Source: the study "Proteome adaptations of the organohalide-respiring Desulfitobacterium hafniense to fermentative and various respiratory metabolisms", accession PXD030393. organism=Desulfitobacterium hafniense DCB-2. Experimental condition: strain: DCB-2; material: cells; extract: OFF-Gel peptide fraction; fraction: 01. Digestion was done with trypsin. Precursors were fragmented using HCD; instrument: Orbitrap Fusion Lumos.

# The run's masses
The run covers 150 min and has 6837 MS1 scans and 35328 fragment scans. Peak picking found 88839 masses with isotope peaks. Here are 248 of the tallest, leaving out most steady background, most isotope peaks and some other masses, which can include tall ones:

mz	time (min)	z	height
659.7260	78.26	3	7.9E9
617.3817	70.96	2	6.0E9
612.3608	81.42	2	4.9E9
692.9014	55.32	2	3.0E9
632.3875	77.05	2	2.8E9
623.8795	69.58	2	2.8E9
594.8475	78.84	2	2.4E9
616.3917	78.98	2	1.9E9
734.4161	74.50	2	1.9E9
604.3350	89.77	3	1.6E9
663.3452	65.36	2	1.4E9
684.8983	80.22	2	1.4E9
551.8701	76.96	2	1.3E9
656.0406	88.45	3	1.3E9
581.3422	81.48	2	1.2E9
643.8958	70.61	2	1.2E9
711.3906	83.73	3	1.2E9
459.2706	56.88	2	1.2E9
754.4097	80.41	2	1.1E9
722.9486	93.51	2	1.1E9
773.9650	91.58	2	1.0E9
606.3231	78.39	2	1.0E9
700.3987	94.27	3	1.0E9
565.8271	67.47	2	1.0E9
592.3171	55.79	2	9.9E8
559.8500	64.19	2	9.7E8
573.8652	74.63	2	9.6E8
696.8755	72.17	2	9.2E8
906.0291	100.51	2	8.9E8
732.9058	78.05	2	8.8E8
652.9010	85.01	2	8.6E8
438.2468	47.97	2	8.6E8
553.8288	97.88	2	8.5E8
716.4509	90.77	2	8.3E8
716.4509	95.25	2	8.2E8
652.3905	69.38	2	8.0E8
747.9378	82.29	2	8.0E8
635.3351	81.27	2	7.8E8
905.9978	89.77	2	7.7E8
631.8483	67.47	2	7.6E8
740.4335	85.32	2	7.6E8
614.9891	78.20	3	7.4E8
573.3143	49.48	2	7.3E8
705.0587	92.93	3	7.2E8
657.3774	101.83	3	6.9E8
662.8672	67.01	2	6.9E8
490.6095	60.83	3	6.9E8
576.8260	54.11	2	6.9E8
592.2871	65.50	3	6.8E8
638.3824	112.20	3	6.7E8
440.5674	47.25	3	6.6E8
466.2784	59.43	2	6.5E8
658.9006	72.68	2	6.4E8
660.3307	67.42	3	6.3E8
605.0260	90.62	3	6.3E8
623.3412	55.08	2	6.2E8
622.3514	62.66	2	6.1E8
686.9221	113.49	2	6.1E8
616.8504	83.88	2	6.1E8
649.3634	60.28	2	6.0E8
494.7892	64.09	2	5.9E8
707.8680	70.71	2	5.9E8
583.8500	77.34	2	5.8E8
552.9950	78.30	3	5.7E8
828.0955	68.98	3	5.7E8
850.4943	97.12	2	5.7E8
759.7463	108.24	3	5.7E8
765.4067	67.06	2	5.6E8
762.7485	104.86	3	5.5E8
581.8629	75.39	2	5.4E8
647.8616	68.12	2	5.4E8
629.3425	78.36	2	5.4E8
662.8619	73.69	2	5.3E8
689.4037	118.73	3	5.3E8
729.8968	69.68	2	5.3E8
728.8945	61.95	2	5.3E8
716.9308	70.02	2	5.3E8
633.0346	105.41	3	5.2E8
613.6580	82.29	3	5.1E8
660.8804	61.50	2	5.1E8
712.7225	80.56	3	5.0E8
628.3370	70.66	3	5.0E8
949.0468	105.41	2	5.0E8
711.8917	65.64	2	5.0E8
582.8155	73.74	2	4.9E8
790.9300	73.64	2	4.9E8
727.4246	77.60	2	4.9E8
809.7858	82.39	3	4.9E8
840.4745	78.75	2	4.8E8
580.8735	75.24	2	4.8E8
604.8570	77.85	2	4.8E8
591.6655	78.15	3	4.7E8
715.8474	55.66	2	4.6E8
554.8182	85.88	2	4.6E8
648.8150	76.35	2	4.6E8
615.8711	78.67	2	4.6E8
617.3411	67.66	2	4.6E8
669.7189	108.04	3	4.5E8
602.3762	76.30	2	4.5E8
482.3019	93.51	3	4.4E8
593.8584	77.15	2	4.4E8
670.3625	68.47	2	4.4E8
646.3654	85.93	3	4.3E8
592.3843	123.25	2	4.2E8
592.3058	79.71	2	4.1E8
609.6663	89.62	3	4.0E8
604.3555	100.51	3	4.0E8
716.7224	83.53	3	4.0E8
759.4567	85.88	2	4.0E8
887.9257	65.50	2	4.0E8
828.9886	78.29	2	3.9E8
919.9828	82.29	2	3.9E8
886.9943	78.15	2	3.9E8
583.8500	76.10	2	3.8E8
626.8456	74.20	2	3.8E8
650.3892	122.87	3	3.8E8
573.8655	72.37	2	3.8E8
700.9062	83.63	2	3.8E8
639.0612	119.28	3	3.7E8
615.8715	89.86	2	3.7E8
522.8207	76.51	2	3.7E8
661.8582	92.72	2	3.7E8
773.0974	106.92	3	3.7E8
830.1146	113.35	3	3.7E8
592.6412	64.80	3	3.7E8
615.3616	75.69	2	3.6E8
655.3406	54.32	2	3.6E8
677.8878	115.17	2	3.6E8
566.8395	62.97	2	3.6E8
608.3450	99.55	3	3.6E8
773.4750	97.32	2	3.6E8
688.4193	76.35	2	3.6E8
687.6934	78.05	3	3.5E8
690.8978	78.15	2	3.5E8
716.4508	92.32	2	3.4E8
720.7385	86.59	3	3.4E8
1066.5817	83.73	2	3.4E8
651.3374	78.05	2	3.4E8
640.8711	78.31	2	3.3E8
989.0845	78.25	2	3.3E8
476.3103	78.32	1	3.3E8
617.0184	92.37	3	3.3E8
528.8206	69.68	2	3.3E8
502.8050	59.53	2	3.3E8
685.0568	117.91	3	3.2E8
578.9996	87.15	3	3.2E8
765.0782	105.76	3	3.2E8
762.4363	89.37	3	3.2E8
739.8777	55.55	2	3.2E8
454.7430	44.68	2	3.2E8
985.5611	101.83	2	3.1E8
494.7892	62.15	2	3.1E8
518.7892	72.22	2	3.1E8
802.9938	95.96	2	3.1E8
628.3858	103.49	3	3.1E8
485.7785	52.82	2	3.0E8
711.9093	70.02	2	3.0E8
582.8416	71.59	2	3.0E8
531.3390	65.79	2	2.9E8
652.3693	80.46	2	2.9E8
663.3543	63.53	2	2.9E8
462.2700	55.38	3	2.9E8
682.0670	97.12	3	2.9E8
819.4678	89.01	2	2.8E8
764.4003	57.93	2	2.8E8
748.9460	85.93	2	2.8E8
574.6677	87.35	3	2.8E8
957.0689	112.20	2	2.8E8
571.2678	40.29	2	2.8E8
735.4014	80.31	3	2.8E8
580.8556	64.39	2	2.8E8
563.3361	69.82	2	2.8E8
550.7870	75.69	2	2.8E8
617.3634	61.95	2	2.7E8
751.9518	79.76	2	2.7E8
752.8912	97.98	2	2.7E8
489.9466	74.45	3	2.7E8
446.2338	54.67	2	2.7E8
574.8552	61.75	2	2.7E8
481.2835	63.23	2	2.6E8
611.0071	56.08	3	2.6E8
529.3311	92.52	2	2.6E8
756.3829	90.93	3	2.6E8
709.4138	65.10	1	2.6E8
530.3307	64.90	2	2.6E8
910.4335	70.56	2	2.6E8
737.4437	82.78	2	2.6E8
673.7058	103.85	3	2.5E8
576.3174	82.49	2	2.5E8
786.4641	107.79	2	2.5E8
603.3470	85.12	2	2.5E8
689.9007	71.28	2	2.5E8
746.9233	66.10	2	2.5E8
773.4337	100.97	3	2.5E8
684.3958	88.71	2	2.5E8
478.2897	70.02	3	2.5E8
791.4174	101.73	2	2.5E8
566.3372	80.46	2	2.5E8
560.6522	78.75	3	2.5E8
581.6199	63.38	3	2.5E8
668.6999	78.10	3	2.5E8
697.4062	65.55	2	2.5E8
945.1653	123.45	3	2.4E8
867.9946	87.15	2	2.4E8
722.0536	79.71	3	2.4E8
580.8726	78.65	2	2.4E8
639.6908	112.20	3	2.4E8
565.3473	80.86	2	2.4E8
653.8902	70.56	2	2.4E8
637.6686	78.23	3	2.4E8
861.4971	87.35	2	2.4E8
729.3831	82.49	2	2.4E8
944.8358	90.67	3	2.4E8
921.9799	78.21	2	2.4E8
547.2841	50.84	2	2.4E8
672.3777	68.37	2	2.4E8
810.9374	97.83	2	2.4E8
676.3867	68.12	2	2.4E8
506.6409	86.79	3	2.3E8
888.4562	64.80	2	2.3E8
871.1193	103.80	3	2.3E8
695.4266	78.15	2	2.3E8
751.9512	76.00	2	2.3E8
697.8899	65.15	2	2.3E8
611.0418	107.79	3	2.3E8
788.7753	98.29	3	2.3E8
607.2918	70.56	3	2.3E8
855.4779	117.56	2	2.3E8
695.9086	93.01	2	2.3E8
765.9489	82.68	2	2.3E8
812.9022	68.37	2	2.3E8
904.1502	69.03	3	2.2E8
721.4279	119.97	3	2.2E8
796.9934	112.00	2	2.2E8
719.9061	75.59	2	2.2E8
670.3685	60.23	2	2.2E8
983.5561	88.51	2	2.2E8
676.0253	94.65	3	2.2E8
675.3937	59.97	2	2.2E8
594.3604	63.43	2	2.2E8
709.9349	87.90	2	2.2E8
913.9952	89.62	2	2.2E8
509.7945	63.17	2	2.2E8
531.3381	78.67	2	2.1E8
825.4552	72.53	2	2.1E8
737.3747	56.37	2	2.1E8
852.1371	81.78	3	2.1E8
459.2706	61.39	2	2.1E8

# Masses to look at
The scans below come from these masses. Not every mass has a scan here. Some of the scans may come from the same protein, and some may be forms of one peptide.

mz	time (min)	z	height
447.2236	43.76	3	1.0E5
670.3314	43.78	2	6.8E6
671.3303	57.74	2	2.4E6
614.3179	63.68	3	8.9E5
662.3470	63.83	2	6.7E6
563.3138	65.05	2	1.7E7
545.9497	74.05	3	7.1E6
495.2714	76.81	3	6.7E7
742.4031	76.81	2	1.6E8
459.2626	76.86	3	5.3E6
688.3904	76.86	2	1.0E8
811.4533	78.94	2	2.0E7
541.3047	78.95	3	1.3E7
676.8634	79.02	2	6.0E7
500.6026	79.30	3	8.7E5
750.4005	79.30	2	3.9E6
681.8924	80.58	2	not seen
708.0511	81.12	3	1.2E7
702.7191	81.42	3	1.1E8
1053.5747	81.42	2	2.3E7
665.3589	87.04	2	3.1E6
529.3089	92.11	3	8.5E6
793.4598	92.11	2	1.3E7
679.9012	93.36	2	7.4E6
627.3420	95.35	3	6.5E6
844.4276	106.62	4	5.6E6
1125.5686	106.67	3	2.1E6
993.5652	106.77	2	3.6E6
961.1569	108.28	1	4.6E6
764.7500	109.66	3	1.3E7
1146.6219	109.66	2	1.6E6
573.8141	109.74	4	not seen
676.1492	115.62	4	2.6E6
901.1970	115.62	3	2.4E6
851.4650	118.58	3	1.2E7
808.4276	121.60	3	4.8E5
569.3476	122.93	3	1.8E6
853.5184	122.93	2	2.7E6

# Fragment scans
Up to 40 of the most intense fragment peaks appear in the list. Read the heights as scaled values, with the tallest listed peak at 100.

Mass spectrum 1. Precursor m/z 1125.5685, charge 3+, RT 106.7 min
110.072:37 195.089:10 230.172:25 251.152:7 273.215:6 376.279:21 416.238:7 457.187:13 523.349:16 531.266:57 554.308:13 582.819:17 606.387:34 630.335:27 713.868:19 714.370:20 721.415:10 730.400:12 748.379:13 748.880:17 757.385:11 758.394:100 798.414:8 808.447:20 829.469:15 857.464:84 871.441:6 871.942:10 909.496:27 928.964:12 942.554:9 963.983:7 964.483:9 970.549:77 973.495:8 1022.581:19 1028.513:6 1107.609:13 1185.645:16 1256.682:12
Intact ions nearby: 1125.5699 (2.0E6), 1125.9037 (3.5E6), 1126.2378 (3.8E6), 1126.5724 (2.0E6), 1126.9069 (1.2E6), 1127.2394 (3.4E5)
Explained peaks: 110.072 (imm. H), 195.089 (internal HG), 230.172 (whole tag), 251.152 (internal LH), 376.279 (y1), 416.238 (b2), 457.187 (internal HGFD), 523.349 (y2), 531.266 (b3), 554.308 (b8^2), 582.819 (b9^2), 606.387 (y3-64), 630.335 (b4), 713.868 (b11^2), 714.370 (b11^2 13C), 721.415 (y4-64), 730.400 (a5), 748.379 (b12-18^2), 748.880 (b12-18^2 13C), 757.385 (b12^2), 758.394 (b5), 808.447 (y5-64), 829.469 (a6), 857.464 (b6), 871.441 (b14^2), 871.942 (b14^2 13C), 909.496 (y6-64), 942.554 (a7), 963.983 (b16^2), 964.483 (b16^2 13C), 970.549 (b7), 973.495 (y6), 1022.581 (y7-64), 1107.609 (b8), 1185.645 (y8-64), 1256.682 (y9-64)
Rank 1: [+229.1629]-GEDVQVLHGFDSVENAQAYLTSDM[+15.9949]FK[+229.1629] (0.99)
From: DUF1330 domain-containing protein (Dhaf_0517, B8FUT8)

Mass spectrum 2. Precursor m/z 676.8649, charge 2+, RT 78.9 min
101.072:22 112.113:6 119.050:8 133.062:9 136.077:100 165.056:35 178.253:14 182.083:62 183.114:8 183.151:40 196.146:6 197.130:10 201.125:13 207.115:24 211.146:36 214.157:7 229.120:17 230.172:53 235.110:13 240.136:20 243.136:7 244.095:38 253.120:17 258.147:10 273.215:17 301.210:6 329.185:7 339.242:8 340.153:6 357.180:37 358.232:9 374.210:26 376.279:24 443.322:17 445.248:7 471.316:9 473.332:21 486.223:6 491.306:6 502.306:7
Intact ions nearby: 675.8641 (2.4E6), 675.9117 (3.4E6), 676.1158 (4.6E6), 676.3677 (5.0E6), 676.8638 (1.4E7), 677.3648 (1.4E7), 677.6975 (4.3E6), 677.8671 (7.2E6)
Explained peaks: none
Rank 1: no peptide assigned

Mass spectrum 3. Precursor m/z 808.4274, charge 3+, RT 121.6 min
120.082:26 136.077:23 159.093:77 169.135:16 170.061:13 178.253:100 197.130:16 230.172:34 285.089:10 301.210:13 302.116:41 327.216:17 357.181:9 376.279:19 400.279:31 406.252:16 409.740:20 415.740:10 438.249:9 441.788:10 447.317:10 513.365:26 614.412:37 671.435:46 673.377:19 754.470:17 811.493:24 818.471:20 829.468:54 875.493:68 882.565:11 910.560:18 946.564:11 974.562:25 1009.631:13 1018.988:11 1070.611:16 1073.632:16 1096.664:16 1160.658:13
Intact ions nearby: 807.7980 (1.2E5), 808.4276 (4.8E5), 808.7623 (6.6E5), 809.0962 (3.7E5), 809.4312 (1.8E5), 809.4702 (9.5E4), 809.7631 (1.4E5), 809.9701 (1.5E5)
Explained peaks: 120.082 (imm. F), 159.093 (imm. W), 169.135 (internal PV-28), 197.130 (internal PV), 230.172 (whole tag), 301.210 (b1), 302.116 (y2-17), 357.181 (internal NLE), 400.279 (b2), 513.365 (b3), 614.412 (b4), 671.435 (b5), 754.470 (b6-64), 811.493 (b7-64), 818.471 (b6), 875.493 (b7), 910.560 (b8-64), 946.564 (a8), 974.562 (b8), 1009.631 (b9-64), 1073.632 (b9), 1096.664 (b10-64), 1160.658 (b10)
Rank 1: [+229.1629]-AVITGM[+15.9949]GVVSPVGSNLETFWN (0.99)
From: 3-oxoacyl-[acyl-carrier-protein] synthase 2 (Dhaf_3814, B8FRS0)

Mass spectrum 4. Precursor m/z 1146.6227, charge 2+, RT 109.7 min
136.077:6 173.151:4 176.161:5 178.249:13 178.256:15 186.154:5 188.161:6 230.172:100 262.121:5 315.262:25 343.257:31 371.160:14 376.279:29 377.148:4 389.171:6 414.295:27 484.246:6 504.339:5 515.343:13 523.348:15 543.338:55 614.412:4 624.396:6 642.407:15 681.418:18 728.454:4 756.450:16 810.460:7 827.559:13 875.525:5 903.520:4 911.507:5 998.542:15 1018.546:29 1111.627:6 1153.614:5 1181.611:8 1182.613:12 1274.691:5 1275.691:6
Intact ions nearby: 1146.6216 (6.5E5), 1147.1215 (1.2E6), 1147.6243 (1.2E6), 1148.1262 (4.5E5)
Explained peaks: 136.077 (imm. Y), 230.172 (whole tag), 262.121 (internal NF), 315.262 (a1), 343.257 (b1), 376.279 (y1), 377.148 (internal NFD), 389.171 (internal TEGT), 414.295 (b2), 515.343 (a3), 523.348 (y2), 543.338 (b3), 614.412 (a4), 624.396 (y3), 642.407 (b4), 681.418 (y4), 728.454 (a5), 756.450 (b5), 810.460 (y5), 875.525 (a6), 903.520 (b6), 911.507 (y6), 998.542 (y7), 1018.546 (b7), 1111.627 (y8), 1153.614 (a8), 1181.611 (b8), 1274.691 (y9), 1275.691 (y9 13C)
Rank 1: [+229.1629]-IAEVNFDYISTEGTFK[+229.1629] (0.99)
From: FMN-binding domain protein (Dhaf_3775, B8FRN1)

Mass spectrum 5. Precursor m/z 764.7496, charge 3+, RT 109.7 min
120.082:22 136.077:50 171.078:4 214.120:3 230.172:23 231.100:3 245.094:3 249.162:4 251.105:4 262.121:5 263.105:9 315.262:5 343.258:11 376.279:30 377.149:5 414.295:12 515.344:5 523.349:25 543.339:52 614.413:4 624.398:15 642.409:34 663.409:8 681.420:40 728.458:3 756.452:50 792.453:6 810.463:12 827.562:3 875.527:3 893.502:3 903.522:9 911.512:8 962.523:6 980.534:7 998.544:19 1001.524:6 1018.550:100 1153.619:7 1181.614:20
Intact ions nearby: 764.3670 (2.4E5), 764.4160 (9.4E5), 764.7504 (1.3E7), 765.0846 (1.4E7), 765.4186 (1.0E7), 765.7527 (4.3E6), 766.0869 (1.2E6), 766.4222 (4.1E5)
The same neutral mass as scan 4, in a different charge state and at about the same time. Recurring here: that scan's b8, y1, y2, y3, y4, y5, y6 and y7.
Explained peaks: 120.082 (imm. F), 136.077 (imm. Y), 214.120 (internal VN), 230.172 (whole tag), 231.100 (internal TE), 262.121 (internal NF), 263.105 (internal FD), 315.262 (a1), 343.258 (b1), 376.279 (y1), 377.149 (internal NFD), 414.295 (b2), 515.344 (a3), 523.349 (y2), 543.339 (b3), 614.413 (a4), 624.398 (y3), 642.409 (b4), 663.409 (y4-18), 681.420 (y4), 728.458 (a5), 756.452 (b5), 792.453 (y5-18), 810.463 (y5), 875.527 (a6), 893.502 (y6-18), 903.522 (b6), 911.512 (y6), 980.534 (y7-18), 998.544 (y7), 1001.524 (b7-17), 1018.550 (b7), 1153.619 (a8), 1181.614 (b8)
Rank 1: [+229.1629]-IAEVNFDYISTEGTFK[+229.1629] (0.99)
From: FMN-binding domain protein (Dhaf_3775, B8FRN1)

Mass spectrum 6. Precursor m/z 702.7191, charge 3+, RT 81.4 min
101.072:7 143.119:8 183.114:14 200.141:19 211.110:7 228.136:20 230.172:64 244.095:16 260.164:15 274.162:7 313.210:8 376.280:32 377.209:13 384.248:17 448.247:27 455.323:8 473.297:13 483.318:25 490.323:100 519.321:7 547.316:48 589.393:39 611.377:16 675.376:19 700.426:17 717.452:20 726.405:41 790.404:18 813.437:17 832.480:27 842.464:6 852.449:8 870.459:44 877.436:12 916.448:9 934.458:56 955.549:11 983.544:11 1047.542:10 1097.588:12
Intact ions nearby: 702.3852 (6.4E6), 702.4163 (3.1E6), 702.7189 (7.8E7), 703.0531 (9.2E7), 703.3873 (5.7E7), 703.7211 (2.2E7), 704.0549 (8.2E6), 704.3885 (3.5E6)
Explained peaks: 101.072 (imm. Q), 200.141 (internal VQ-28), 228.136 (internal VQ), 230.172 (whole tag), 244.095 (internal QD), 376.280 (y1), 377.209 (b1), 384.248 (b2-64), 448.247 (b2), 473.297 (y2-17), 483.318 (b3-64), 490.323 (y2), 519.321 (a3), 547.316 (b3), 589.393 (y3), 611.377 (b4-64), 675.376 (b4), 700.426 (y4-17), 717.452 (y4), 726.405 (b5-64), 790.404 (b5), 813.437 (b6-64), 832.480 (y5), 870.459 (b7-64), 877.436 (b6), 916.448 (b7-18), 934.458 (b7), 983.544 (b8-64), 1047.542 (b8), 1097.588 (b9-64)
Rank 1: [+229.1629]-M[+15.9949]AVQDSGLNLDQVNK[+229.1629] (0.99)
From: 3-oxoacyl-[acyl-carrier-protein] synthase 2 (Dhaf_3814, B8FRS0)

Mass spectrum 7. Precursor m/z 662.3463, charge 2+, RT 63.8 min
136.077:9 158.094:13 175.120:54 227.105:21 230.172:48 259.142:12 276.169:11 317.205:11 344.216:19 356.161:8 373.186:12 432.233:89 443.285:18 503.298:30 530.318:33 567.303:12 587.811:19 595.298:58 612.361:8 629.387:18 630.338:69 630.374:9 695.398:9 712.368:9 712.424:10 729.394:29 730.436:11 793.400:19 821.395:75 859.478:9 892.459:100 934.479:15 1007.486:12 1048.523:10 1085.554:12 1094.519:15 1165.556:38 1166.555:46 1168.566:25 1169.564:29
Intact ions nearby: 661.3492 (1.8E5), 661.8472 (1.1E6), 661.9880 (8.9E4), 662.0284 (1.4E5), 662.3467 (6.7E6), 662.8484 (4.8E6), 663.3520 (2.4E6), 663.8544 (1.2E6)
Explained peaks: 136.077 (imm. Y), 158.094 (y1-17), 175.120 (y1), 227.105 (internal PE), 230.172 (whole tag), 259.142 (y2-17), 276.169 (y2), 317.205 (b1), 373.186 (y3-17), 432.233 (b2), 503.298 (y4), 567.303 (a3), 595.298 (b3), 712.368 (y6-17), 729.394 (y6), 793.400 (a5), 821.395 (b5), 892.459 (y7), 934.479 (b6), 1007.486 (y8), 1048.523 (b7)
Rank 1: [+229.1629]-SDYPEINTR (0.99)
From: L-aspartate oxidase (Dhaf_0157, B8FZE2)

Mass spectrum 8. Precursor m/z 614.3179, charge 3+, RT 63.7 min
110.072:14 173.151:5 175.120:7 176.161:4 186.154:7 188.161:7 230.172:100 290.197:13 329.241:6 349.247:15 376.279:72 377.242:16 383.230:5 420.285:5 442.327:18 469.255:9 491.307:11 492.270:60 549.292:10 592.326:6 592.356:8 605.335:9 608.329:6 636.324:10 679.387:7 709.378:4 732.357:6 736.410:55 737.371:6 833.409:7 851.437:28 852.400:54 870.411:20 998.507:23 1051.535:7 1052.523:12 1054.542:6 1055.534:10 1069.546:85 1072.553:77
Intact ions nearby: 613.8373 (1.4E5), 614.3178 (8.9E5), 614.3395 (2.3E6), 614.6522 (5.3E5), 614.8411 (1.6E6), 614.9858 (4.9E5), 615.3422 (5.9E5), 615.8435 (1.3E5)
Explained peaks: 110.072 (imm. H), 175.120 (y1), 230.172 (whole tag), 290.197 (b3^2), 329.241 (b1), 383.230 (b5^2), 442.327 (b2), 469.255 (b7^2), 732.357 (y6), 833.409 (y7)
Rank 1: [+229.1629]-VLHAN[+0.9840]GDATGEEIER (0.85)
From: L-aspartate oxidase (Dhaf_0157, B8FZE2)

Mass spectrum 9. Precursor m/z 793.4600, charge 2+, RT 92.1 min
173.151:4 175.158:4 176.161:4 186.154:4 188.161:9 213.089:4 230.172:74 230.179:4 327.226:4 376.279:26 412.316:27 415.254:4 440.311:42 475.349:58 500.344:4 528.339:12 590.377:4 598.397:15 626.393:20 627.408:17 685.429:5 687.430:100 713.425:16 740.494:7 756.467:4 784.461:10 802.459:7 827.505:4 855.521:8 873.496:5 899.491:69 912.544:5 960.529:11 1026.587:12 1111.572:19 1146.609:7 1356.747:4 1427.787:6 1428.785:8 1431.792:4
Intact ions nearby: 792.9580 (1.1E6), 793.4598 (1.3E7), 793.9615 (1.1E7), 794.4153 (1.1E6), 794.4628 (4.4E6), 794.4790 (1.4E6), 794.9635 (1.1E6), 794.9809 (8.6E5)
Explained peaks: 213.089 (internal DP), 230.172 (whole tag), 327.226 (b1), 376.279 (y1), 412.316 (a2), 440.311 (b2), 475.349 (y2), 590.377 (y3), 598.397 (a3), 626.393 (b3), 685.429 (a4), 687.430 (y4), 713.425 (b4), 756.467 (a5), 784.461 (b5), 802.459 (y5), 873.496 (y6), 899.491 (b6), 960.529 (y7), 1111.572 (b8), 1146.609 (y8)
Rank 1: [+229.1629]-PLWSADPDVK[+229.1629] (0.99)
From: DUF1330 domain-containing protein (Dhaf_0517, B8FUT8)

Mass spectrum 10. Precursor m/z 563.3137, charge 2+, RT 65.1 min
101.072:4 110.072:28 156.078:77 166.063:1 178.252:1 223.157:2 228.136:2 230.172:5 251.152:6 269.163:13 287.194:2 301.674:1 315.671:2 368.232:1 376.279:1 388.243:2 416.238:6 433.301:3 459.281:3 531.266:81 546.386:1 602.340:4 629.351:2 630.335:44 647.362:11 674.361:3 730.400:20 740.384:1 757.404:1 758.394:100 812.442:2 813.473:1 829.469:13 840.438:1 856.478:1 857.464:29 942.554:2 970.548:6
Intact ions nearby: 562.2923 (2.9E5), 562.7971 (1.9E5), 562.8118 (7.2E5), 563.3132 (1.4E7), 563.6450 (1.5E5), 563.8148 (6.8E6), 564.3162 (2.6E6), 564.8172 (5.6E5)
Against scan 1, the neutral mass is about 2249.07 Da lighter. The peaks in common include scan 1's b2, b3, b4, b5, b6 and b7.
Explained peaks: 101.072 (imm. Q), 110.072 (imm. H), 156.078 (y1), 228.136 (internal VQ), 230.172 (whole tag), 251.152 (y2-18), 269.163 (y2), 287.194 (b1), 368.232 (y3), 388.243 (a2), 416.238 (b2), 531.266 (b3), 602.340 (a4), 630.335 (b4), 730.400 (a5), 740.384 (b5-18), 758.394 (b5), 829.469 (a6), 840.438 (b6-17), 857.464 (b6), 942.554 (a7), 970.548 (b7)
Rank 1: [+229.1629]-GEDVQVLH (0.99)
From: DUF1330 domain-containing protein (Dhaf_0517, B8FUT8)

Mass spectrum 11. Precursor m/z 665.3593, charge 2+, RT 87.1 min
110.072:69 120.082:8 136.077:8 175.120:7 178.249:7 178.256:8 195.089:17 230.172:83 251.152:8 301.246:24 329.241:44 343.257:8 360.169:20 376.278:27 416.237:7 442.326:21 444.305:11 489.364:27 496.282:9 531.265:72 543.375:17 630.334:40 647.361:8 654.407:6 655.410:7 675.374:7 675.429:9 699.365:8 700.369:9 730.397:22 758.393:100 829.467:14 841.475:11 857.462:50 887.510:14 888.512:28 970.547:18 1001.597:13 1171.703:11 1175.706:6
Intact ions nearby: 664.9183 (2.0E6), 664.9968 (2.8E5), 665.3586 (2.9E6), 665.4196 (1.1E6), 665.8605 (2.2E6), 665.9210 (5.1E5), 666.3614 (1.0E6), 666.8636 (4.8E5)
Compared with scan 10, the neutral mass is about 204.09 Da heavier. The peaks in common include scan 10's b2, b3, b4, b5, b6 and b7. Shifted by that mass: that scan's y1 to 360.169 (y3 here).
Explained peaks: 110.072 (imm. H), 120.082 (imm. F), 195.089 (internal HG), 230.172 (whole tag), 251.152 (internal LH), 360.169 (y3), 416.237 (b2), 531.265 (b3), 630.334 (b4), 730.397 (a5), 758.393 (b5), 829.467 (a6), 857.462 (b6), 970.547 (b7)
Rank 1: [+229.1629]-GEDVQVLHGF (0.99)
From: DUF1330 domain-containing protein (Dhaf_0517, B8FUT8)

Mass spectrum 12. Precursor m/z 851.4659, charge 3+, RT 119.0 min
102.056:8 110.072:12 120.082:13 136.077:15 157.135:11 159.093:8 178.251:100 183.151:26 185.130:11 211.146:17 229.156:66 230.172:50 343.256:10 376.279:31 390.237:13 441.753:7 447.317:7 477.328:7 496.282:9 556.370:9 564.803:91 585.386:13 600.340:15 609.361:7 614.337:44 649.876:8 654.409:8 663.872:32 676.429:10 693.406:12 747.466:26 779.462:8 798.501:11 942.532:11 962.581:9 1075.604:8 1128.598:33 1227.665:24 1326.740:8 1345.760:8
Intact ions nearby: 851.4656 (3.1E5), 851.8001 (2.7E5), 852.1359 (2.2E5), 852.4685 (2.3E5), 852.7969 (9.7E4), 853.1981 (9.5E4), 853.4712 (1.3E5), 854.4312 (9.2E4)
Explained peaks: 102.056 (imm. E), 110.072 (imm. H), 136.077 (imm. Y), 211.146 (y2-18), 229.156 (y2), 230.172 (whole tag), 343.256 (b1), 390.237 (b5^2), 564.803 (b8^2), 585.386 (b3), 614.337 (b9^2), 663.872 (b10^2), 779.462 (b5), 942.532 (b6), 1128.598 (b8), 1227.665 (b9), 1326.740 (b10)
Rank 1: [+229.1629]-LIEHGYADVVLC[+57.0215]GGTEAPIVPL (0.90)
From: 3-oxoacyl-[acyl-carrier-protein] synthase 2 (Dhaf_3814, B8FRS0)

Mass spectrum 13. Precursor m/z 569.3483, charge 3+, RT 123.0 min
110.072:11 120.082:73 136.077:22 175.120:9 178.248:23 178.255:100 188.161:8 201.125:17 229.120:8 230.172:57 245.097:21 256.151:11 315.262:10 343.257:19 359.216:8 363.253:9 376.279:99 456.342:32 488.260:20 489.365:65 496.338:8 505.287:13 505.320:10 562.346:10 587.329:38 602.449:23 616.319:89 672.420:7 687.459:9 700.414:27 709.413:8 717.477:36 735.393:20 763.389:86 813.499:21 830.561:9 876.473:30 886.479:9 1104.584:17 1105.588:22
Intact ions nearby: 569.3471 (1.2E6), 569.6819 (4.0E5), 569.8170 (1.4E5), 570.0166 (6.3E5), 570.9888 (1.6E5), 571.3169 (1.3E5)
Explained peaks: 120.082 (imm. F), 201.125 (internal LD-28), 229.120 (internal LD), 230.172 (whole tag), 359.216 (b1), 376.279 (y1), 488.260 (b2), 489.365 (y2), 602.449 (y3), 616.319 (b3), 717.477 (y4), 735.393 (a4), 763.389 (b4), 830.561 (y5), 876.473 (b5), 1104.584 (b7), 1105.588 (b7 13C)
Rank 1: [+229.1629]-EEQFLLDLLK[+229.1629] (0.99)
From: L-aspartate oxidase (Dhaf_0157, B8FZE2)

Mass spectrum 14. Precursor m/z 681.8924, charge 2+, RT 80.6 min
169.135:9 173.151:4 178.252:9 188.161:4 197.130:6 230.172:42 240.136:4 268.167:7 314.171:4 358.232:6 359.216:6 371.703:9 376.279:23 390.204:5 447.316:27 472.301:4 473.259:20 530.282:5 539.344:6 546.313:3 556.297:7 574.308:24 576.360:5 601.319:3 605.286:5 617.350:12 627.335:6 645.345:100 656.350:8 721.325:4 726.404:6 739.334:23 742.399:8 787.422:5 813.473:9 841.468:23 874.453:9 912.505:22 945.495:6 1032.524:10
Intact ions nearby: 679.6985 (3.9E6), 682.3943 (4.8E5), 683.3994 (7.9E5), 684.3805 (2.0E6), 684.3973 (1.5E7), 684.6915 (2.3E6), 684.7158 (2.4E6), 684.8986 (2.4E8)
Explained peaks: 230.172 (whole tag), 359.216 (b1), 376.279 (y1), 472.301 (b2), 576.360 (y3), 787.422 (b4), 874.453 (y5-17)
Rank 1: [+229.1629]-EIWEAEK[+229.1629] (0.85)
From: GCN5-related N-acetyltransferase (Dhaf_2531, B8FUE4)

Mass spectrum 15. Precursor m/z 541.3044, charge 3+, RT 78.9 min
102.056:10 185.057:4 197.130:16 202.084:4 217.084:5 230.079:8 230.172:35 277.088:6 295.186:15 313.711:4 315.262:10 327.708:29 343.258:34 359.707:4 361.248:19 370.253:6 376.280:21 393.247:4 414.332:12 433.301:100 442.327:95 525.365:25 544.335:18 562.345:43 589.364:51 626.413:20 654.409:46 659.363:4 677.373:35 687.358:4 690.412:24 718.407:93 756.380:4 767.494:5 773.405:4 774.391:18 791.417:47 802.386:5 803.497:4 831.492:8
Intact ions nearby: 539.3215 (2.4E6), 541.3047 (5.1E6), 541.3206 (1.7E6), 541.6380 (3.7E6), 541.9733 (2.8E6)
Explained peaks: 102.056 (imm. E), 202.084 (internal ND-28), 230.079 (internal ND), 230.172 (whole tag), 277.088 (internal M[+15.9949]E), 315.262 (a1), 343.258 (b1), 376.280 (y1), 414.332 (a2), 433.301 (y2), 442.327 (b2), 525.365 (b3-64), 544.335 (y3-18), 562.345 (y3), 589.364 (b3), 654.409 (b4-64), 659.363 (y4-18), 677.373 (y4), 690.412 (a4), 718.407 (b4), 767.494 (b5-64), 773.405 (y5-18), 774.391 (y5-17), 791.417 (y5), 803.497 (a5), 831.492 (b5)
Rank 1: [+229.1629]-LVM[+15.9949]EINDEGK[+229.1629] (0.99)
From: FMN-binding domain protein (Dhaf_3775, B8FRN1)

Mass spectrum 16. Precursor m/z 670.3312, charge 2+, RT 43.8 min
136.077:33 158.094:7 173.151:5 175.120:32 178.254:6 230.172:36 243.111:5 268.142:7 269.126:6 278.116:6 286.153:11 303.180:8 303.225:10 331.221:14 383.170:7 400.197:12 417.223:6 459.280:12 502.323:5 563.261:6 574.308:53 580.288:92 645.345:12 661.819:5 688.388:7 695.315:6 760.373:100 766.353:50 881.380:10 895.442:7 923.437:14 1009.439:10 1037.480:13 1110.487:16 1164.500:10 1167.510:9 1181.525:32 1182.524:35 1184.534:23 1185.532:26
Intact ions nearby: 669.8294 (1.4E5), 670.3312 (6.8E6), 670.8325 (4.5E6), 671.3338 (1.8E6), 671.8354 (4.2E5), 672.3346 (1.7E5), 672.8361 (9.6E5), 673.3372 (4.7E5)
Explained peaks: 136.077 (imm. Y), 158.094 (y1-17), 175.120 (y1), 230.172 (whole tag), 243.111 (internal NQ), 278.116 (internal YN), 286.153 (y2-17), 303.180 (y2), 303.225 (a1), 331.221 (b1), 400.197 (y3-17), 417.223 (y3), 459.280 (b2), 563.261 (y4-17), 574.308 (b3), 580.288 (y4), 645.345 (b4), 661.819 (precursor-17^2), 695.315 (y5), 760.373 (b5), 766.353 (y6), 881.380 (y7), 895.442 (a6), 923.437 (b6), 1009.439 (y8), 1037.480 (b7)
Rank 1: [+229.1629]-TQDADYNQR (0.99)
From: FMN-binding domain protein (Dhaf_3775, B8FRN1)

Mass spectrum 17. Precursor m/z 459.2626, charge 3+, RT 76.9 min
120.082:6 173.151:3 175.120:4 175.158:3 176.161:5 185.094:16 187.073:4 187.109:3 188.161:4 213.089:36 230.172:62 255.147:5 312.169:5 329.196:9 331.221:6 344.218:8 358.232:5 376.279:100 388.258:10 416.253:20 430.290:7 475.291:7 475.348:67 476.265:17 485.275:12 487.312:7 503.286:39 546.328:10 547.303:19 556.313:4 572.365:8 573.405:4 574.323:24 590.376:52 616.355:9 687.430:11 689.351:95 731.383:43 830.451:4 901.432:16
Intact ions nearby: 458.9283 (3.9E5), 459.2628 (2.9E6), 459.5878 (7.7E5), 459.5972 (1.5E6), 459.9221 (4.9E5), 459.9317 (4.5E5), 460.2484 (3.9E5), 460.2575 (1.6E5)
Compared with scan 9, the neutral mass is about 210.14 Da lighter. The peaks in common include scan 9's y1, y2, y3 and y4. Shifted by that mass: scan 9's b3 to 416.253 (b1 here), b4 to 503.286 (b2 here), b5 to 574.323 (b3 here), b6 to 689.351 (b4 here), b8 to 901.432 (b6 here).
Explained peaks: 185.094 (internal DP-28), 187.073 (internal AD), 213.089 (internal DP), 230.172 (whole tag), 344.218 (y4^2), 376.279 (y1), 388.258 (a1), 416.253 (b1), 475.291 (a2), 475.348 (y2), 485.275 (b2-18), 503.286 (b2), 546.328 (a3), 556.313 (b3-18), 572.365 (y3-18), 574.323 (b3), 590.376 (y3), 687.430 (y4), 689.351 (b4), 901.432 (b6)
Rank 1: [+229.1629]-WSADPDVK[+229.1629] (0.99)
From: DUF1330 domain-containing protein (Dhaf_0517, B8FUT8)

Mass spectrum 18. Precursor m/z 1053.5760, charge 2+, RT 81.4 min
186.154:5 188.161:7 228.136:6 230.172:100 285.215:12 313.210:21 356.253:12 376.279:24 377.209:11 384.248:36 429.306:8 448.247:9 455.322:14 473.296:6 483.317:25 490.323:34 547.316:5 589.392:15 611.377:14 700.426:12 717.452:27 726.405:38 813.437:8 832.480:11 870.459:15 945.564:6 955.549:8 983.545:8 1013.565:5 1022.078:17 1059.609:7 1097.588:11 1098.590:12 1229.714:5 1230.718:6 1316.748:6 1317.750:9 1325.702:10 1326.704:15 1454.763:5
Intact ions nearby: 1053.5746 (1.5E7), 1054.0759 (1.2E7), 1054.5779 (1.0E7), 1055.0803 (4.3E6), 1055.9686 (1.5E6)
The same neutral mass as scan 6, in a different charge state and at about the same time. The peaks in common include that scan's b1, b2, b3, y1, y2, y3, y4 and y5.
Explained peaks: 230.172 (whole tag), 376.279 (y1), 377.209 (b1), 384.248 (b2-64), 448.247 (b2), 473.296 (y2-17), 483.317 (b3-64), 490.323 (y2), 547.316 (b3), 589.392 (y3), 611.377 (b4-64), 700.426 (y4-17), 717.452 (y4), 726.405 (b5-64), 813.437 (b6-64), 832.480 (y5), 870.459 (b7-64), 945.564 (y6), 983.545 (b8-64), 1059.609 (y7), 1097.588 (b9-64), 1098.590 (b9-64 13C), 1229.714 (y9), 1230.718 (y9 13C), 1316.748 (y10), 1317.750 (y10 13C), 1325.702 (b11-64), 1326.704 (b11-64 13C)
Rank 1: [+229.1629]-M[+15.9949]AVQDSGLNLDQVNK[+229.1629] (0.99)
From: 3-oxoacyl-[acyl-carrier-protein] synthase 2 (Dhaf_3814, B8FRS0)

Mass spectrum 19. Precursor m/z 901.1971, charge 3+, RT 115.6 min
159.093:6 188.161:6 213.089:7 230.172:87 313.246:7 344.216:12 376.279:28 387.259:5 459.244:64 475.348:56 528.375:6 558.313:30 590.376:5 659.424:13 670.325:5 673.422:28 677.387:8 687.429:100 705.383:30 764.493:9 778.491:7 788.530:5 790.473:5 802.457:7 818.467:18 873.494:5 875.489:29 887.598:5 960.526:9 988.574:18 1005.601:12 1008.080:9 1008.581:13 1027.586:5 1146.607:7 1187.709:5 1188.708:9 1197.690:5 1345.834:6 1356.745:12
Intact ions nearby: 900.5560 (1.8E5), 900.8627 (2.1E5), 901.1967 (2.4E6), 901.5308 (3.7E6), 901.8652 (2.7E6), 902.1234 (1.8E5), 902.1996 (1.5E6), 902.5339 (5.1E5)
Compared with scan 9, this peptide measures about 1115.66 Da heavier. The peaks in common include scan 9's y1, y2, y3, y4, y5, y6, y7 and y8.
Explained peaks: 159.093 (imm. W), 213.089 (internal DP), 230.172 (whole tag), 344.216 (b1), 376.279 (y1), 459.244 (b2), 475.348 (y2), 528.375 (internal GLK[+229.1629]), 558.313 (b3), 590.376 (y3), 670.325 (internal PLWSAD), 673.422 (b8^2), 677.387 (a4), 687.429 (y4), 705.383 (b4), 778.491 (b10^2), 790.473 (a5), 802.457 (y5), 818.467 (b5), 873.494 (y6), 875.489 (b6), 960.526 (y7), 988.574 (b7), 1008.080 (b14^2), 1008.581 (b14^2 13C), 1146.607 (y8), 1345.834 (b8), 1356.745 (y10)
Rank 1: [+229.1629]-NDVFLGLK[+229.1629]PLWSADPDVK[+229.1629] (0.99)
From: DUF1330 domain-containing protein (Dhaf_0517, B8FUT8)

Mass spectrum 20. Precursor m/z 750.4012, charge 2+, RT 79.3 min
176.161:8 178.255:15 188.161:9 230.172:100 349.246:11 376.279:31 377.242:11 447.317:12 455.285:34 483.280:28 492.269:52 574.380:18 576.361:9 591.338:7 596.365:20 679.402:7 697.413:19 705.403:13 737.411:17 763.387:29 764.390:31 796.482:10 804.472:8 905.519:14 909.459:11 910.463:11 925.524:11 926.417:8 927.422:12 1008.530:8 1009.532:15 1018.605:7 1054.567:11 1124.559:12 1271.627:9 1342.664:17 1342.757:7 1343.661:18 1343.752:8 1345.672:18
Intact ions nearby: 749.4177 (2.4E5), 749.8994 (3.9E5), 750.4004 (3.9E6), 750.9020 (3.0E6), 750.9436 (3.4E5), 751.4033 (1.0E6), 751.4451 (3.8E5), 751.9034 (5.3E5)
Explained peaks: 230.172 (whole tag), 349.246 (a1), 376.279 (y1), 377.242 (b1), 492.269 (b2), 574.380 (y3), 591.338 (b3), 737.411 (y4), 763.387 (b5), 909.459 (y6), 910.463 (y6 13C), 926.417 (b6), 1008.530 (y7)
Rank 1: [+229.1629]-FDVGDM[+31.9898]PTK[+229.1629] (0.90)
From: 3-oxoacyl-[acyl-carrier-protein] synthase 2 (Dhaf_3814, B8FRS0)

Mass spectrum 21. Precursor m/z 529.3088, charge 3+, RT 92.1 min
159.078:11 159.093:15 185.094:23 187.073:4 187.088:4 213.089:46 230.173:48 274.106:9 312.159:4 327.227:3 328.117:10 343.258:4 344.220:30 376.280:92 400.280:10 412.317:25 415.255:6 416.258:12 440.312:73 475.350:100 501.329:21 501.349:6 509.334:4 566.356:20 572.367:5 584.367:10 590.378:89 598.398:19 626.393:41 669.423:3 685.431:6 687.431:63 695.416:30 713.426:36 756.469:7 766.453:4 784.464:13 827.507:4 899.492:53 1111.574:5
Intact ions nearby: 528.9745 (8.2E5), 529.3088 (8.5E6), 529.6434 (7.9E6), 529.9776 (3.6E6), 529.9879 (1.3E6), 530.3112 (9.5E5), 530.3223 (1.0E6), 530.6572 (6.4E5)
The same neutral mass as scan 9, in a different charge state and at about the same time. Recurring here: that scan's b4, b5, b6, b8, y1, y2, y3 and y4.
Explained peaks: 159.078 (internal SA), 159.093 (imm. W), 185.094 (internal DP-28), 187.073 (internal AD), 213.089 (internal DP), 230.173 (whole tag), 274.106 (internal SAD), 312.159 (internal PDV), 327.227 (b1), 328.117 (internal DPD), 344.220 (y4^2), 376.280 (y1), 412.317 (a2), 440.312 (b2), 475.350 (y2), 572.367 (y3-18), 590.378 (y3), 598.398 (a3), 626.393 (b3), 669.423 (y4-18), 685.431 (a4), 687.431 (y4), 695.416 (b4-18), 713.426 (b4), 756.469 (a5), 766.453 (b5-18), 784.464 (b5), 899.492 (b6), 1111.574 (b8)
Rank 1: [+229.1629]-PLWSADPDVK[+229.1629] (0.99)
From: DUF1330 domain-containing protein (Dhaf_0517, B8FUT8)

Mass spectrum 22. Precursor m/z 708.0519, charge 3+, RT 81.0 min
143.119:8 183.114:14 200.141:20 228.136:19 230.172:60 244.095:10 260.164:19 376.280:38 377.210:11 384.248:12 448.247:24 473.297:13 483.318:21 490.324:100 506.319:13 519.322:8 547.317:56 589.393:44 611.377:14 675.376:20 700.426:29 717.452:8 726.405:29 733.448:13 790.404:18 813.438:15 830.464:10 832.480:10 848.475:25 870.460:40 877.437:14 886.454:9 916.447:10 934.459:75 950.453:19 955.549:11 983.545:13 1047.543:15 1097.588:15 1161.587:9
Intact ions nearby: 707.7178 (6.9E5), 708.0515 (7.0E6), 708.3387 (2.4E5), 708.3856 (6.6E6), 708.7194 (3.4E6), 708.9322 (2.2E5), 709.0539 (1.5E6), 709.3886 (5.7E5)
Explained peaks: 230.172 (whole tag), 376.280 (y1), 473.297 (y2-17), 490.324 (y2), 589.393 (y3), 700.426 (y4-17), 717.452 (y4), 832.480 (y5), 950.453 (b7)
Rank 1: [+229.1629]-M[+31.9898]AVQDSGLNLDQVNK[+229.1629] (0.40)
From: 3-oxoacyl-[acyl-carrier-protein] synthase 2 (Dhaf_3814, B8FRS0), if the peptide is right

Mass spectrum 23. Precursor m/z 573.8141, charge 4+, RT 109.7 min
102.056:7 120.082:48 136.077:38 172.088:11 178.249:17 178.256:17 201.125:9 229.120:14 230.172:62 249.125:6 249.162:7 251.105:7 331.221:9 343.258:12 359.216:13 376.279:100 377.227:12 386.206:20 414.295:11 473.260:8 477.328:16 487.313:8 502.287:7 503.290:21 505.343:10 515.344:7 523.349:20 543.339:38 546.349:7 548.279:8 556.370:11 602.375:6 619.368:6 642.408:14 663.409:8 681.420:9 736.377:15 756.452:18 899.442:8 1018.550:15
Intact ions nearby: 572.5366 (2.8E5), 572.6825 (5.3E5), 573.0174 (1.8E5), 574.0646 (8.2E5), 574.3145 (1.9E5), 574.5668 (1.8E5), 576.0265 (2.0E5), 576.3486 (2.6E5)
Same neutral mass as scan 5, at another charge and at about the same time. The peaks in common include that scan's b2, b3, b4, b5, b7, y1, y2 and y4.
Explained peaks: 102.056 (imm. E), 120.082 (imm. F), 136.077 (imm. Y), 201.125 (internal IS), 229.120 (internal EV), 230.172 (whole tag), 249.125 (internal TF), 343.258 (b1), 376.279 (y1), 414.295 (b2), 515.344 (a3), 523.349 (y2), 543.339 (b3), 642.408 (b4), 663.409 (y4-18), 681.420 (y4), 756.452 (b5), 1018.550 (b7)
Rank 1: [+229.1629]-IAEVNFDYISTEGTFK[+229.1629] (0.99)
From: FMN-binding domain protein (Dhaf_3775, B8FRN1)

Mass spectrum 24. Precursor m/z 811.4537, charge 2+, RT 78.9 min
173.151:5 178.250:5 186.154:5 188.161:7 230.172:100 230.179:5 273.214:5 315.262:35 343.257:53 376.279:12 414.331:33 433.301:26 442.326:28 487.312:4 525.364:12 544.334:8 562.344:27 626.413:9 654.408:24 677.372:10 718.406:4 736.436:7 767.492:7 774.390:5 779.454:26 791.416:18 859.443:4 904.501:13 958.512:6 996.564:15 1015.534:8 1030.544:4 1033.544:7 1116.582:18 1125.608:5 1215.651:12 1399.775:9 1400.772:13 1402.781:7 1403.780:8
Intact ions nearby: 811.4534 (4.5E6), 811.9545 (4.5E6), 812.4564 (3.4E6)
Same neutral mass as scan 15, at another charge and at about the same time. Recurring here: that scan's b1, b2, b4, y1, y2, y3, y4 and y5.
Explained peaks: 230.172 (whole tag), 315.262 (a1), 343.257 (b1), 376.279 (y1), 414.331 (a2), 433.301 (y2), 442.326 (b2), 525.364 (b3-64), 544.334 (y3-18), 562.344 (y3), 654.408 (b4-64), 677.372 (y4), 718.406 (b4), 767.492 (b5-64), 774.390 (y5-17), 779.454 (precursor-64^2), 791.416 (y5), 904.501 (y6), 996.564 (b7-64), 1015.534 (y7-18), 1033.544 (y7), 1116.582 (y8-64), 1125.608 (b8-64), 1215.651 (y9-64)
Rank 1: [+229.1629]-LVM[+15.9949]EINDEGK[+229.1629] (0.99)
From: FMN-binding domain protein (Dhaf_3775, B8FRN1)

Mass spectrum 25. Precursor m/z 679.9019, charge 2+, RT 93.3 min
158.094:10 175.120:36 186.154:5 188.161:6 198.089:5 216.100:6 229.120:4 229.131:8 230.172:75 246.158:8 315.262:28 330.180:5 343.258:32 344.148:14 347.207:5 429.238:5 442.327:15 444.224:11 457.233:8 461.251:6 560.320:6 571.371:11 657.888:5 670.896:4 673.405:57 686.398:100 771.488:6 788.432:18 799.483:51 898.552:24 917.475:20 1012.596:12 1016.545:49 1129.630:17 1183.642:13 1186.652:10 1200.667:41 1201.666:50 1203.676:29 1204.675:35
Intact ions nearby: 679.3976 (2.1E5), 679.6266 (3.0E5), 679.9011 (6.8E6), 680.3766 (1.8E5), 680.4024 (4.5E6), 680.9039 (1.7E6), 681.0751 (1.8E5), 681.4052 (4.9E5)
Explained peaks: 158.094 (y1-17), 175.120 (y1), 198.089 (internal NT-18), 216.100 (internal NT), 229.120 (internal VE), 229.131 (y2-17), 230.172 (whole tag), 246.158 (y2), 315.262 (a1), 330.180 (y3-17), 343.258 (b1), 344.148 (internal VED), 347.207 (y3), 442.327 (b2), 444.224 (y4-17), 457.233 (internal VEDI), 461.251 (y4), 560.320 (y5), 571.371 (b3), 670.896 (precursor-18^2), 673.405 (y6), 686.398 (b4), 771.488 (a5), 788.432 (y7), 799.483 (b5), 898.552 (b6), 917.475 (y8), 1012.596 (b7), 1016.545 (y9)
Rank 1: [+229.1629]-IVEDIVNTAR (0.99)
From: L-aspartate oxidase (Dhaf_0157, B8FZE2)

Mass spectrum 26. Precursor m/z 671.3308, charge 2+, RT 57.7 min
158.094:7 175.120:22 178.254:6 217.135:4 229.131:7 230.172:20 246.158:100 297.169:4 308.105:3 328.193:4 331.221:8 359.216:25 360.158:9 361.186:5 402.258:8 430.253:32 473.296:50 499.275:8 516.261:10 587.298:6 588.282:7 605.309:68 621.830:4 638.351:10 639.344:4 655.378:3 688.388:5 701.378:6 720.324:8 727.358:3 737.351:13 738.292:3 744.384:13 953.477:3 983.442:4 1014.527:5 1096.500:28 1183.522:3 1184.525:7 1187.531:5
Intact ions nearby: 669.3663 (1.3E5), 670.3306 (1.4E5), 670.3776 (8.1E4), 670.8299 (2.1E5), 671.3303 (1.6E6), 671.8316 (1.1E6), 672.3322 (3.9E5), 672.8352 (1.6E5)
Explained peaks: 158.094 (y1-17), 175.120 (y1), 229.131 (y2-17), 230.172 (whole tag), 246.158 (y2), 308.105 (internal C[+47.9847]R), 331.221 (a1), 359.216 (b1), 360.158 (internal PFD), 361.186 (y3), 402.258 (a2), 430.253 (b2), 516.261 (internal RPFD), 587.298 (y5-18), 588.282 (y5-17), 605.309 (y5), 720.324 (b4-17), 737.351 (b4), 744.384 (y6-17), 983.442 (y8), 1096.500 (b7)
Rank 1: [+229.1629]-EAC[+47.9847]RPFDAR (0.90)
From: 3-oxoacyl-[acyl-carrier-protein] synthase 2 (Dhaf_3814, B8FRS0)

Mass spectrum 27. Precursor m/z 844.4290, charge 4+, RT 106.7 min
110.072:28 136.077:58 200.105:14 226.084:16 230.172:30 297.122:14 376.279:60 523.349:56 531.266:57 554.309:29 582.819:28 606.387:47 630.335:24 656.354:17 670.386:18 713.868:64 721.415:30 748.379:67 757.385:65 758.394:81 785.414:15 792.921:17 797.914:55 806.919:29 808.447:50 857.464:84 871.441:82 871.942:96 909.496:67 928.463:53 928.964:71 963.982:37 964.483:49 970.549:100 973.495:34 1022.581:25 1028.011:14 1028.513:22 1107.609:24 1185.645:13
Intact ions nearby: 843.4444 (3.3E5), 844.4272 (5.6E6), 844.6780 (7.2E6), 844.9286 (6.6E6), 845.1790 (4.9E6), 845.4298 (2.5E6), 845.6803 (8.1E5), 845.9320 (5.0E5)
The same neutral mass as scan 1, at another charge and at about the same time. The peaks in common include that scan's b9^2, b11^2, b12^2, b14^2, b16^2, y1, y2 and y6.
Explained peaks: 110.072 (imm. H), 136.077 (imm. Y), 200.105 (internal AQ), 230.172 (whole tag), 376.279 (y1), 523.349 (y2), 531.266 (b3), 554.309 (b8^2), 582.819 (b9^2), 606.387 (y3-64), 630.335 (b4), 656.354 (b10^2), 670.386 (y3), 713.868 (b11^2), 721.415 (y4-64), 748.379 (b12-18^2), 757.385 (b12^2), 758.394 (b5), 785.414 (y4), 797.914 (b13-18^2), 806.919 (b13^2), 808.447 (y5-64), 857.464 (b6), 871.441 (b14^2), 871.942 (b14^2 13C), 909.496 (y6-64), 928.463 (b15^2), 928.964 (b15^2 13C), 963.982 (b16^2), 964.483 (b16^2 13C), 970.549 (b7), 973.495 (y6), 1022.581 (y7-64), 1028.011 (b17^2), 1028.513 (b17^2 13C), 1107.609 (b8), 1185.645 (y8-64)
Rank 1: [+229.1629]-GEDVQVLHGFDSVENAQAYLTSDM[+15.9949]FK[+229.1629] (0.99)
From: DUF1330 domain-containing protein (Dhaf_0517, B8FUT8)

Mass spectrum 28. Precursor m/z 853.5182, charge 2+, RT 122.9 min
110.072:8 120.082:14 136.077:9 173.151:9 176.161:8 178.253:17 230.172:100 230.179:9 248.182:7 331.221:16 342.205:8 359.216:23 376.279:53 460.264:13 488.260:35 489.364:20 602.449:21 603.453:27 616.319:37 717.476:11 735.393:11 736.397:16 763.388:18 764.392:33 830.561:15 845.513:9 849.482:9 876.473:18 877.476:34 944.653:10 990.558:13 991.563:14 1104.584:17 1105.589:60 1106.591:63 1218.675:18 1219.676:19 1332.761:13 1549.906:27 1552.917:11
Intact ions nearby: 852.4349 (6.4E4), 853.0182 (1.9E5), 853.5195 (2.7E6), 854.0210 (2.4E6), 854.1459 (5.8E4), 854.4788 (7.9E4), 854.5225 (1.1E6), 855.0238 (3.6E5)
The same neutral mass as scan 13, in a different charge state and at about the same time. Recurring here: that scan's b4, b5, b7, y1, y2, y3, y4 and y5.
Explained peaks: 120.082 (imm. F), 230.172 (whole tag), 331.221 (a1), 342.205 (internal LLD), 359.216 (b1), 376.279 (y1), 460.264 (a2), 488.260 (b2), 489.364 (y2), 602.449 (y3), 616.319 (b3), 717.476 (y4), 735.393 (a4), 763.388 (b4), 830.561 (y5), 876.473 (b5), 1104.584 (b7)
Rank 1: [+229.1629]-EEQFLLDLLK[+229.1629] (0.99)
From: L-aspartate oxidase (Dhaf_0157, B8FZE2)

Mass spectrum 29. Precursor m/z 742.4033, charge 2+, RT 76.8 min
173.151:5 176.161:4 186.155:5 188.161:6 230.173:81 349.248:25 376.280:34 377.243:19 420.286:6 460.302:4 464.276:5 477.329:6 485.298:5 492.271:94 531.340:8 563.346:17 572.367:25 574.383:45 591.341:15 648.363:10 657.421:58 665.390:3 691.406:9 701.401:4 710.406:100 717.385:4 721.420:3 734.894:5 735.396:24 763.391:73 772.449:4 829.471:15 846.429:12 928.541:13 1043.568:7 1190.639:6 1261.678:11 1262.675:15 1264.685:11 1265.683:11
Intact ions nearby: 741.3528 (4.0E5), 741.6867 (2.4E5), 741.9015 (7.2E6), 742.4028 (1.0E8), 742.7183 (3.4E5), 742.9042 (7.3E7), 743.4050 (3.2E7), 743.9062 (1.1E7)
Compared with scan 20, the neutral mass is about 16.00 Da lighter. Recurring here: that scan's b1, b2, b3, b5, y1 and y3. Moved by the same mass: that scan's y4 to 721.420.
Explained peaks: 230.173 (whole tag), 349.248 (a1), 376.280 (y1), 377.243 (b1), 460.302 (y2-17), 464.276 (a2), 477.329 (y2), 492.271 (b2), 563.346 (a3), 574.383 (y3), 591.341 (b3), 648.363 (b4), 657.421 (y4-64), 710.406 (precursor-64^2), 721.420 (y4), 735.396 (a5), 763.391 (b5), 772.449 (y5-64), 829.471 (y6-64), 846.429 (b6-64), 928.541 (y7-64), 1043.568 (y8-64)
Rank 1: [+229.1629]-FDVGDM[+15.9949]PTK[+229.1629] (0.99)
From: 3-oxoacyl-[acyl-carrier-protein] synthase 2 (Dhaf_3814, B8FRS0)

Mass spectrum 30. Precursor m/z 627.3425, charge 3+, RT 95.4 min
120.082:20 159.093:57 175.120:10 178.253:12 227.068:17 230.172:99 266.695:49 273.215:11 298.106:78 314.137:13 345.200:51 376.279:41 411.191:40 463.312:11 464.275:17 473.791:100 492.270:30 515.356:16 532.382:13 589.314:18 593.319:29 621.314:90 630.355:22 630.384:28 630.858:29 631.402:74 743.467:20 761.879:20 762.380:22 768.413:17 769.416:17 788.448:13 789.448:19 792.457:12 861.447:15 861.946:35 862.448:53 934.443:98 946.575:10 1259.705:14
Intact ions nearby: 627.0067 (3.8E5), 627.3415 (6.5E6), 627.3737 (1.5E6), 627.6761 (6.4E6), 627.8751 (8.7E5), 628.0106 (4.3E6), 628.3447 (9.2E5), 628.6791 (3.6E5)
Explained peaks: 120.082 (imm. F), 159.093 (imm. W), 230.172 (whole tag), 266.695 (y2^2), 314.137 (internal PTD), 345.200 (b1), 376.279 (y1), 464.275 (a2), 473.791 (y5^2), 492.270 (b2), 515.356 (y2-17), 532.382 (y2), 593.319 (a3), 621.314 (b3), 630.355 (y8^2), 630.384 (y3-17), 630.858 (y8^2 13C), 743.467 (y4-17), 768.413 (y10^2), 934.443 (b6), 946.575 (y5), 1259.705 (y8)
Rank 1: [+229.1629]-DFEPTDWLDRK[+229.1629] (0.99)
From: 3-oxoacyl-[acyl-carrier-protein] synthase 2 (Dhaf_3814, B8FRS0)

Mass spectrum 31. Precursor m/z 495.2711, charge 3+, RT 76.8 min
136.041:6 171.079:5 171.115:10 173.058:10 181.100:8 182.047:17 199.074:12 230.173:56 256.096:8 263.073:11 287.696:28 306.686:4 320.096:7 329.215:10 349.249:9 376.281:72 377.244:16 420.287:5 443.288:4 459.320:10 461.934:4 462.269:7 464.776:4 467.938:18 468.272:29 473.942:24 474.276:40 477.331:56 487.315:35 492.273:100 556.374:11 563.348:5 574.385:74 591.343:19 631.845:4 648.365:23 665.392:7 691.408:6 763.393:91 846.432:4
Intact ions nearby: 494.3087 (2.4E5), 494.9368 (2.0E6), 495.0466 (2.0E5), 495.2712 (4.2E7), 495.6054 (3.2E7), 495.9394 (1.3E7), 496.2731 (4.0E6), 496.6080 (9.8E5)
Same neutral mass as scan 29, at another charge and at about the same time. The peaks in common include that scan's b1, b2, b3, b4, b5, y1, y2 and y3.
Explained peaks: 173.058 (internal GD), 230.173 (whole tag), 263.073 (internal DM[+15.9949]), 287.696 (y3^2), 320.096 (internal GDM[+15.9949]), 349.249 (a1), 376.281 (y1), 377.244 (b1), 459.320 (y2-18), 473.942 (precursor-64^3), 474.276 (precursor-64^3 13C), 477.331 (y2), 492.273 (b2), 556.374 (y3-18), 563.348 (a3), 574.385 (y3), 591.343 (b3), 648.365 (b4), 763.393 (b5), 846.432 (b6-64)
Rank 1: [+229.1629]-FDVGDM[+15.9949]PTK[+229.1629] (0.99)
From: 3-oxoacyl-[acyl-carrier-protein] synthase 2 (Dhaf_3814, B8FRS0)

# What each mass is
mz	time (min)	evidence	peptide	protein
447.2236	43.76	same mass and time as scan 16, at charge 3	[+229.1629]-TQDADYNQR	FMN-binding domain protein (B8FRN1)
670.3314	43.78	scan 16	[+229.1629]-TQDADYNQR	FMN-binding domain protein (B8FRN1)
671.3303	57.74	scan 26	[+229.1629]-EAC[+47.9847]RPFDAR	3-oxoacyl-[acyl-carrier-protein] synthase 2 (B8FRS0)
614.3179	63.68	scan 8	[+229.1629]-VLHAN[+0.9840]GDATGEEIER	L-aspartate oxidase (B8FZE2)
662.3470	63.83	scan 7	[+229.1629]-SDYPEINTR	L-aspartate oxidase (B8FZE2)
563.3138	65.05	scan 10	[+229.1629]-GEDVQVLH	DUF1330 domain-containing protein (B8FUT8)
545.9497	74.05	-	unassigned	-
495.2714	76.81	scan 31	[+229.1629]-FDVGDM[+15.9949]PTK[+229.1629]	3-oxoacyl-[acyl-carrier-protein] synthase 2 (B8FRS0)
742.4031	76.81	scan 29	[+229.1629]-FDVGDM[+15.9949]PTK[+229.1629]	3-oxoacyl-[acyl-carrier-protein] synthase 2 (B8FRS0)
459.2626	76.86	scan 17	[+229.1629]-WSADPDVK[+229.1629]	DUF1330 domain-containing protein (B8FUT8)
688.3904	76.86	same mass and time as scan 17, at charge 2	[+229.1629]-WSADPDVK[+229.1629]	DUF1330 domain-containing protein (B8FUT8)
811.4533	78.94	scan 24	[+229.1629]-LVM[+15.9949]EINDEGK[+229.1629]	FMN-binding domain protein (B8FRN1)
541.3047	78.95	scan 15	[+229.1629]-LVM[+15.9949]EINDEGK[+229.1629]	FMN-binding domain protein (B8FRN1)
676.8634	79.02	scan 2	unassigned	-
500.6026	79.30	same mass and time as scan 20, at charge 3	[+229.1629]-FDVGDM[+31.9898]PTK[+229.1629]	3-oxoacyl-[acyl-carrier-protein] synthase 2 (B8FRS0)
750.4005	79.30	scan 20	[+229.1629]-FDVGDM[+31.9898]PTK[+229.1629]	3-oxoacyl-[acyl-carrier-protein] synthase 2 (B8FRS0)
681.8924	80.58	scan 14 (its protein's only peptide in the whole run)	[+229.1629]-EIWEAEK[+229.1629]	GCN5-related N-acetyltransferase (B8FUE4) (rests on one peptide)
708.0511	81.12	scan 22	[+229.1629]-M[+31.9898]AVQDSGLNLDQVNK[+229.1629] (only a guess)	3-oxoacyl-[acyl-carrier-protein] synthase 2 (B8FRS0), if the peptide is right
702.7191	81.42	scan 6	[+229.1629]-M[+15.9949]AVQDSGLNLDQVNK[+229.1629]	3-oxoacyl-[acyl-carrier-protein] synthase 2 (B8FRS0)
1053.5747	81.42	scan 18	[+229.1629]-M[+15.9949]AVQDSGLNLDQVNK[+229.1629]	3-oxoacyl-[acyl-carrier-protein] synthase 2 (B8FRS0)
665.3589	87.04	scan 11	[+229.1629]-GEDVQVLHGF	DUF1330 domain-containing protein (B8FUT8)
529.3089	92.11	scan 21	[+229.1629]-PLWSADPDVK[+229.1629]	DUF1330 domain-containing protein (B8FUT8)
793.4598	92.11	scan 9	[+229.1629]-PLWSADPDVK[+229.1629]	DUF1330 domain-containing protein (B8FUT8)
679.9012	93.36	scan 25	[+229.1629]-IVEDIVNTAR	L-aspartate oxidase (B8FZE2)
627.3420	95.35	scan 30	[+229.1629]-DFEPTDWLDRK[+229.1629]	3-oxoacyl-[acyl-carrier-protein] synthase 2 (B8FRS0)
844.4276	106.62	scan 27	[+229.1629]-GEDVQVLHGFDSVENAQAYLTSDM[+15.9949]FK[+229.1629]	DUF1330 domain-containing protein (B8FUT8)
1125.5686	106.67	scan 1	[+229.1629]-GEDVQVLHGFDSVENAQAYLTSDM[+15.9949]FK[+229.1629]	DUF1330 domain-containing protein (B8FUT8)
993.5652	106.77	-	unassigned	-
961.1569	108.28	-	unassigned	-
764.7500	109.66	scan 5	[+229.1629]-IAEVNFDYISTEGTFK[+229.1629]	FMN-binding domain protein (B8FRN1)
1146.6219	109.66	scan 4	[+229.1629]-IAEVNFDYISTEGTFK[+229.1629]	FMN-binding domain protein (B8FRN1)
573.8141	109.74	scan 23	[+229.1629]-IAEVNFDYISTEGTFK[+229.1629]	FMN-binding domain protein (B8FRN1)
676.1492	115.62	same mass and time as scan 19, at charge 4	[+229.1629]-NDVFLGLK[+229.1629]PLWSADPDVK[+229.1629]	DUF1330 domain-containing protein (B8FUT8)
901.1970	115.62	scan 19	[+229.1629]-NDVFLGLK[+229.1629]PLWSADPDVK[+229.1629]	DUF1330 domain-containing protein (B8FUT8)
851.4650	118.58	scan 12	[+229.1629]-LIEHGYADVVLC[+57.0215]GGTEAPIVPL	3-oxoacyl-[acyl-carrier-protein] synthase 2 (B8FRS0)
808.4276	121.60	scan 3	[+229.1629]-AVITGM[+15.9949]GVVSPVGSNLETFWN	3-oxoacyl-[acyl-carrier-protein] synthase 2 (B8FRS0)
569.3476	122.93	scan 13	[+229.1629]-EEQFLLDLLK[+229.1629]	L-aspartate oxidase (B8FZE2)
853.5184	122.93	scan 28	[+229.1629]-EEQFLLDLLK[+229.1629]	L-aspartate oxidase (B8FZE2)

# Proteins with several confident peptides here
- Scans 1, 9, 10, 11, 17, 19, 21 and 27: 6 peptides of DUF1330 domain-containing protein (Dhaf_0517, B8FUT8). These scans cover residues 48-91 of its 96 residues.
- Scans 3, 6, 12, 18, 20, 26, 29, 30 and 31: 6 peptides of 3-oxoacyl-[acyl-carrier-protein] synthase 2 (Dhaf_3814, B8FRS0). These scans cover residues 6-26, 41-49, 56-66, 84-98, 177-198 and 218-226 of its 412 residues. Scan 22 may belong here too.
- Scans 4, 5, 15, 16, 23 and 24: 3 peptides of FMN-binding domain protein (Dhaf_3775, B8FRN1). These scans cover residues 59-93 of its 171 residues.
- Scans 7, 8, 13, 25 and 28: 4 peptides of L-aspartate oxidase (Dhaf_0157, B8FZE2). These scans cover residues 133-147, 163-172, 397-406 and 510-518 of its 541 residues.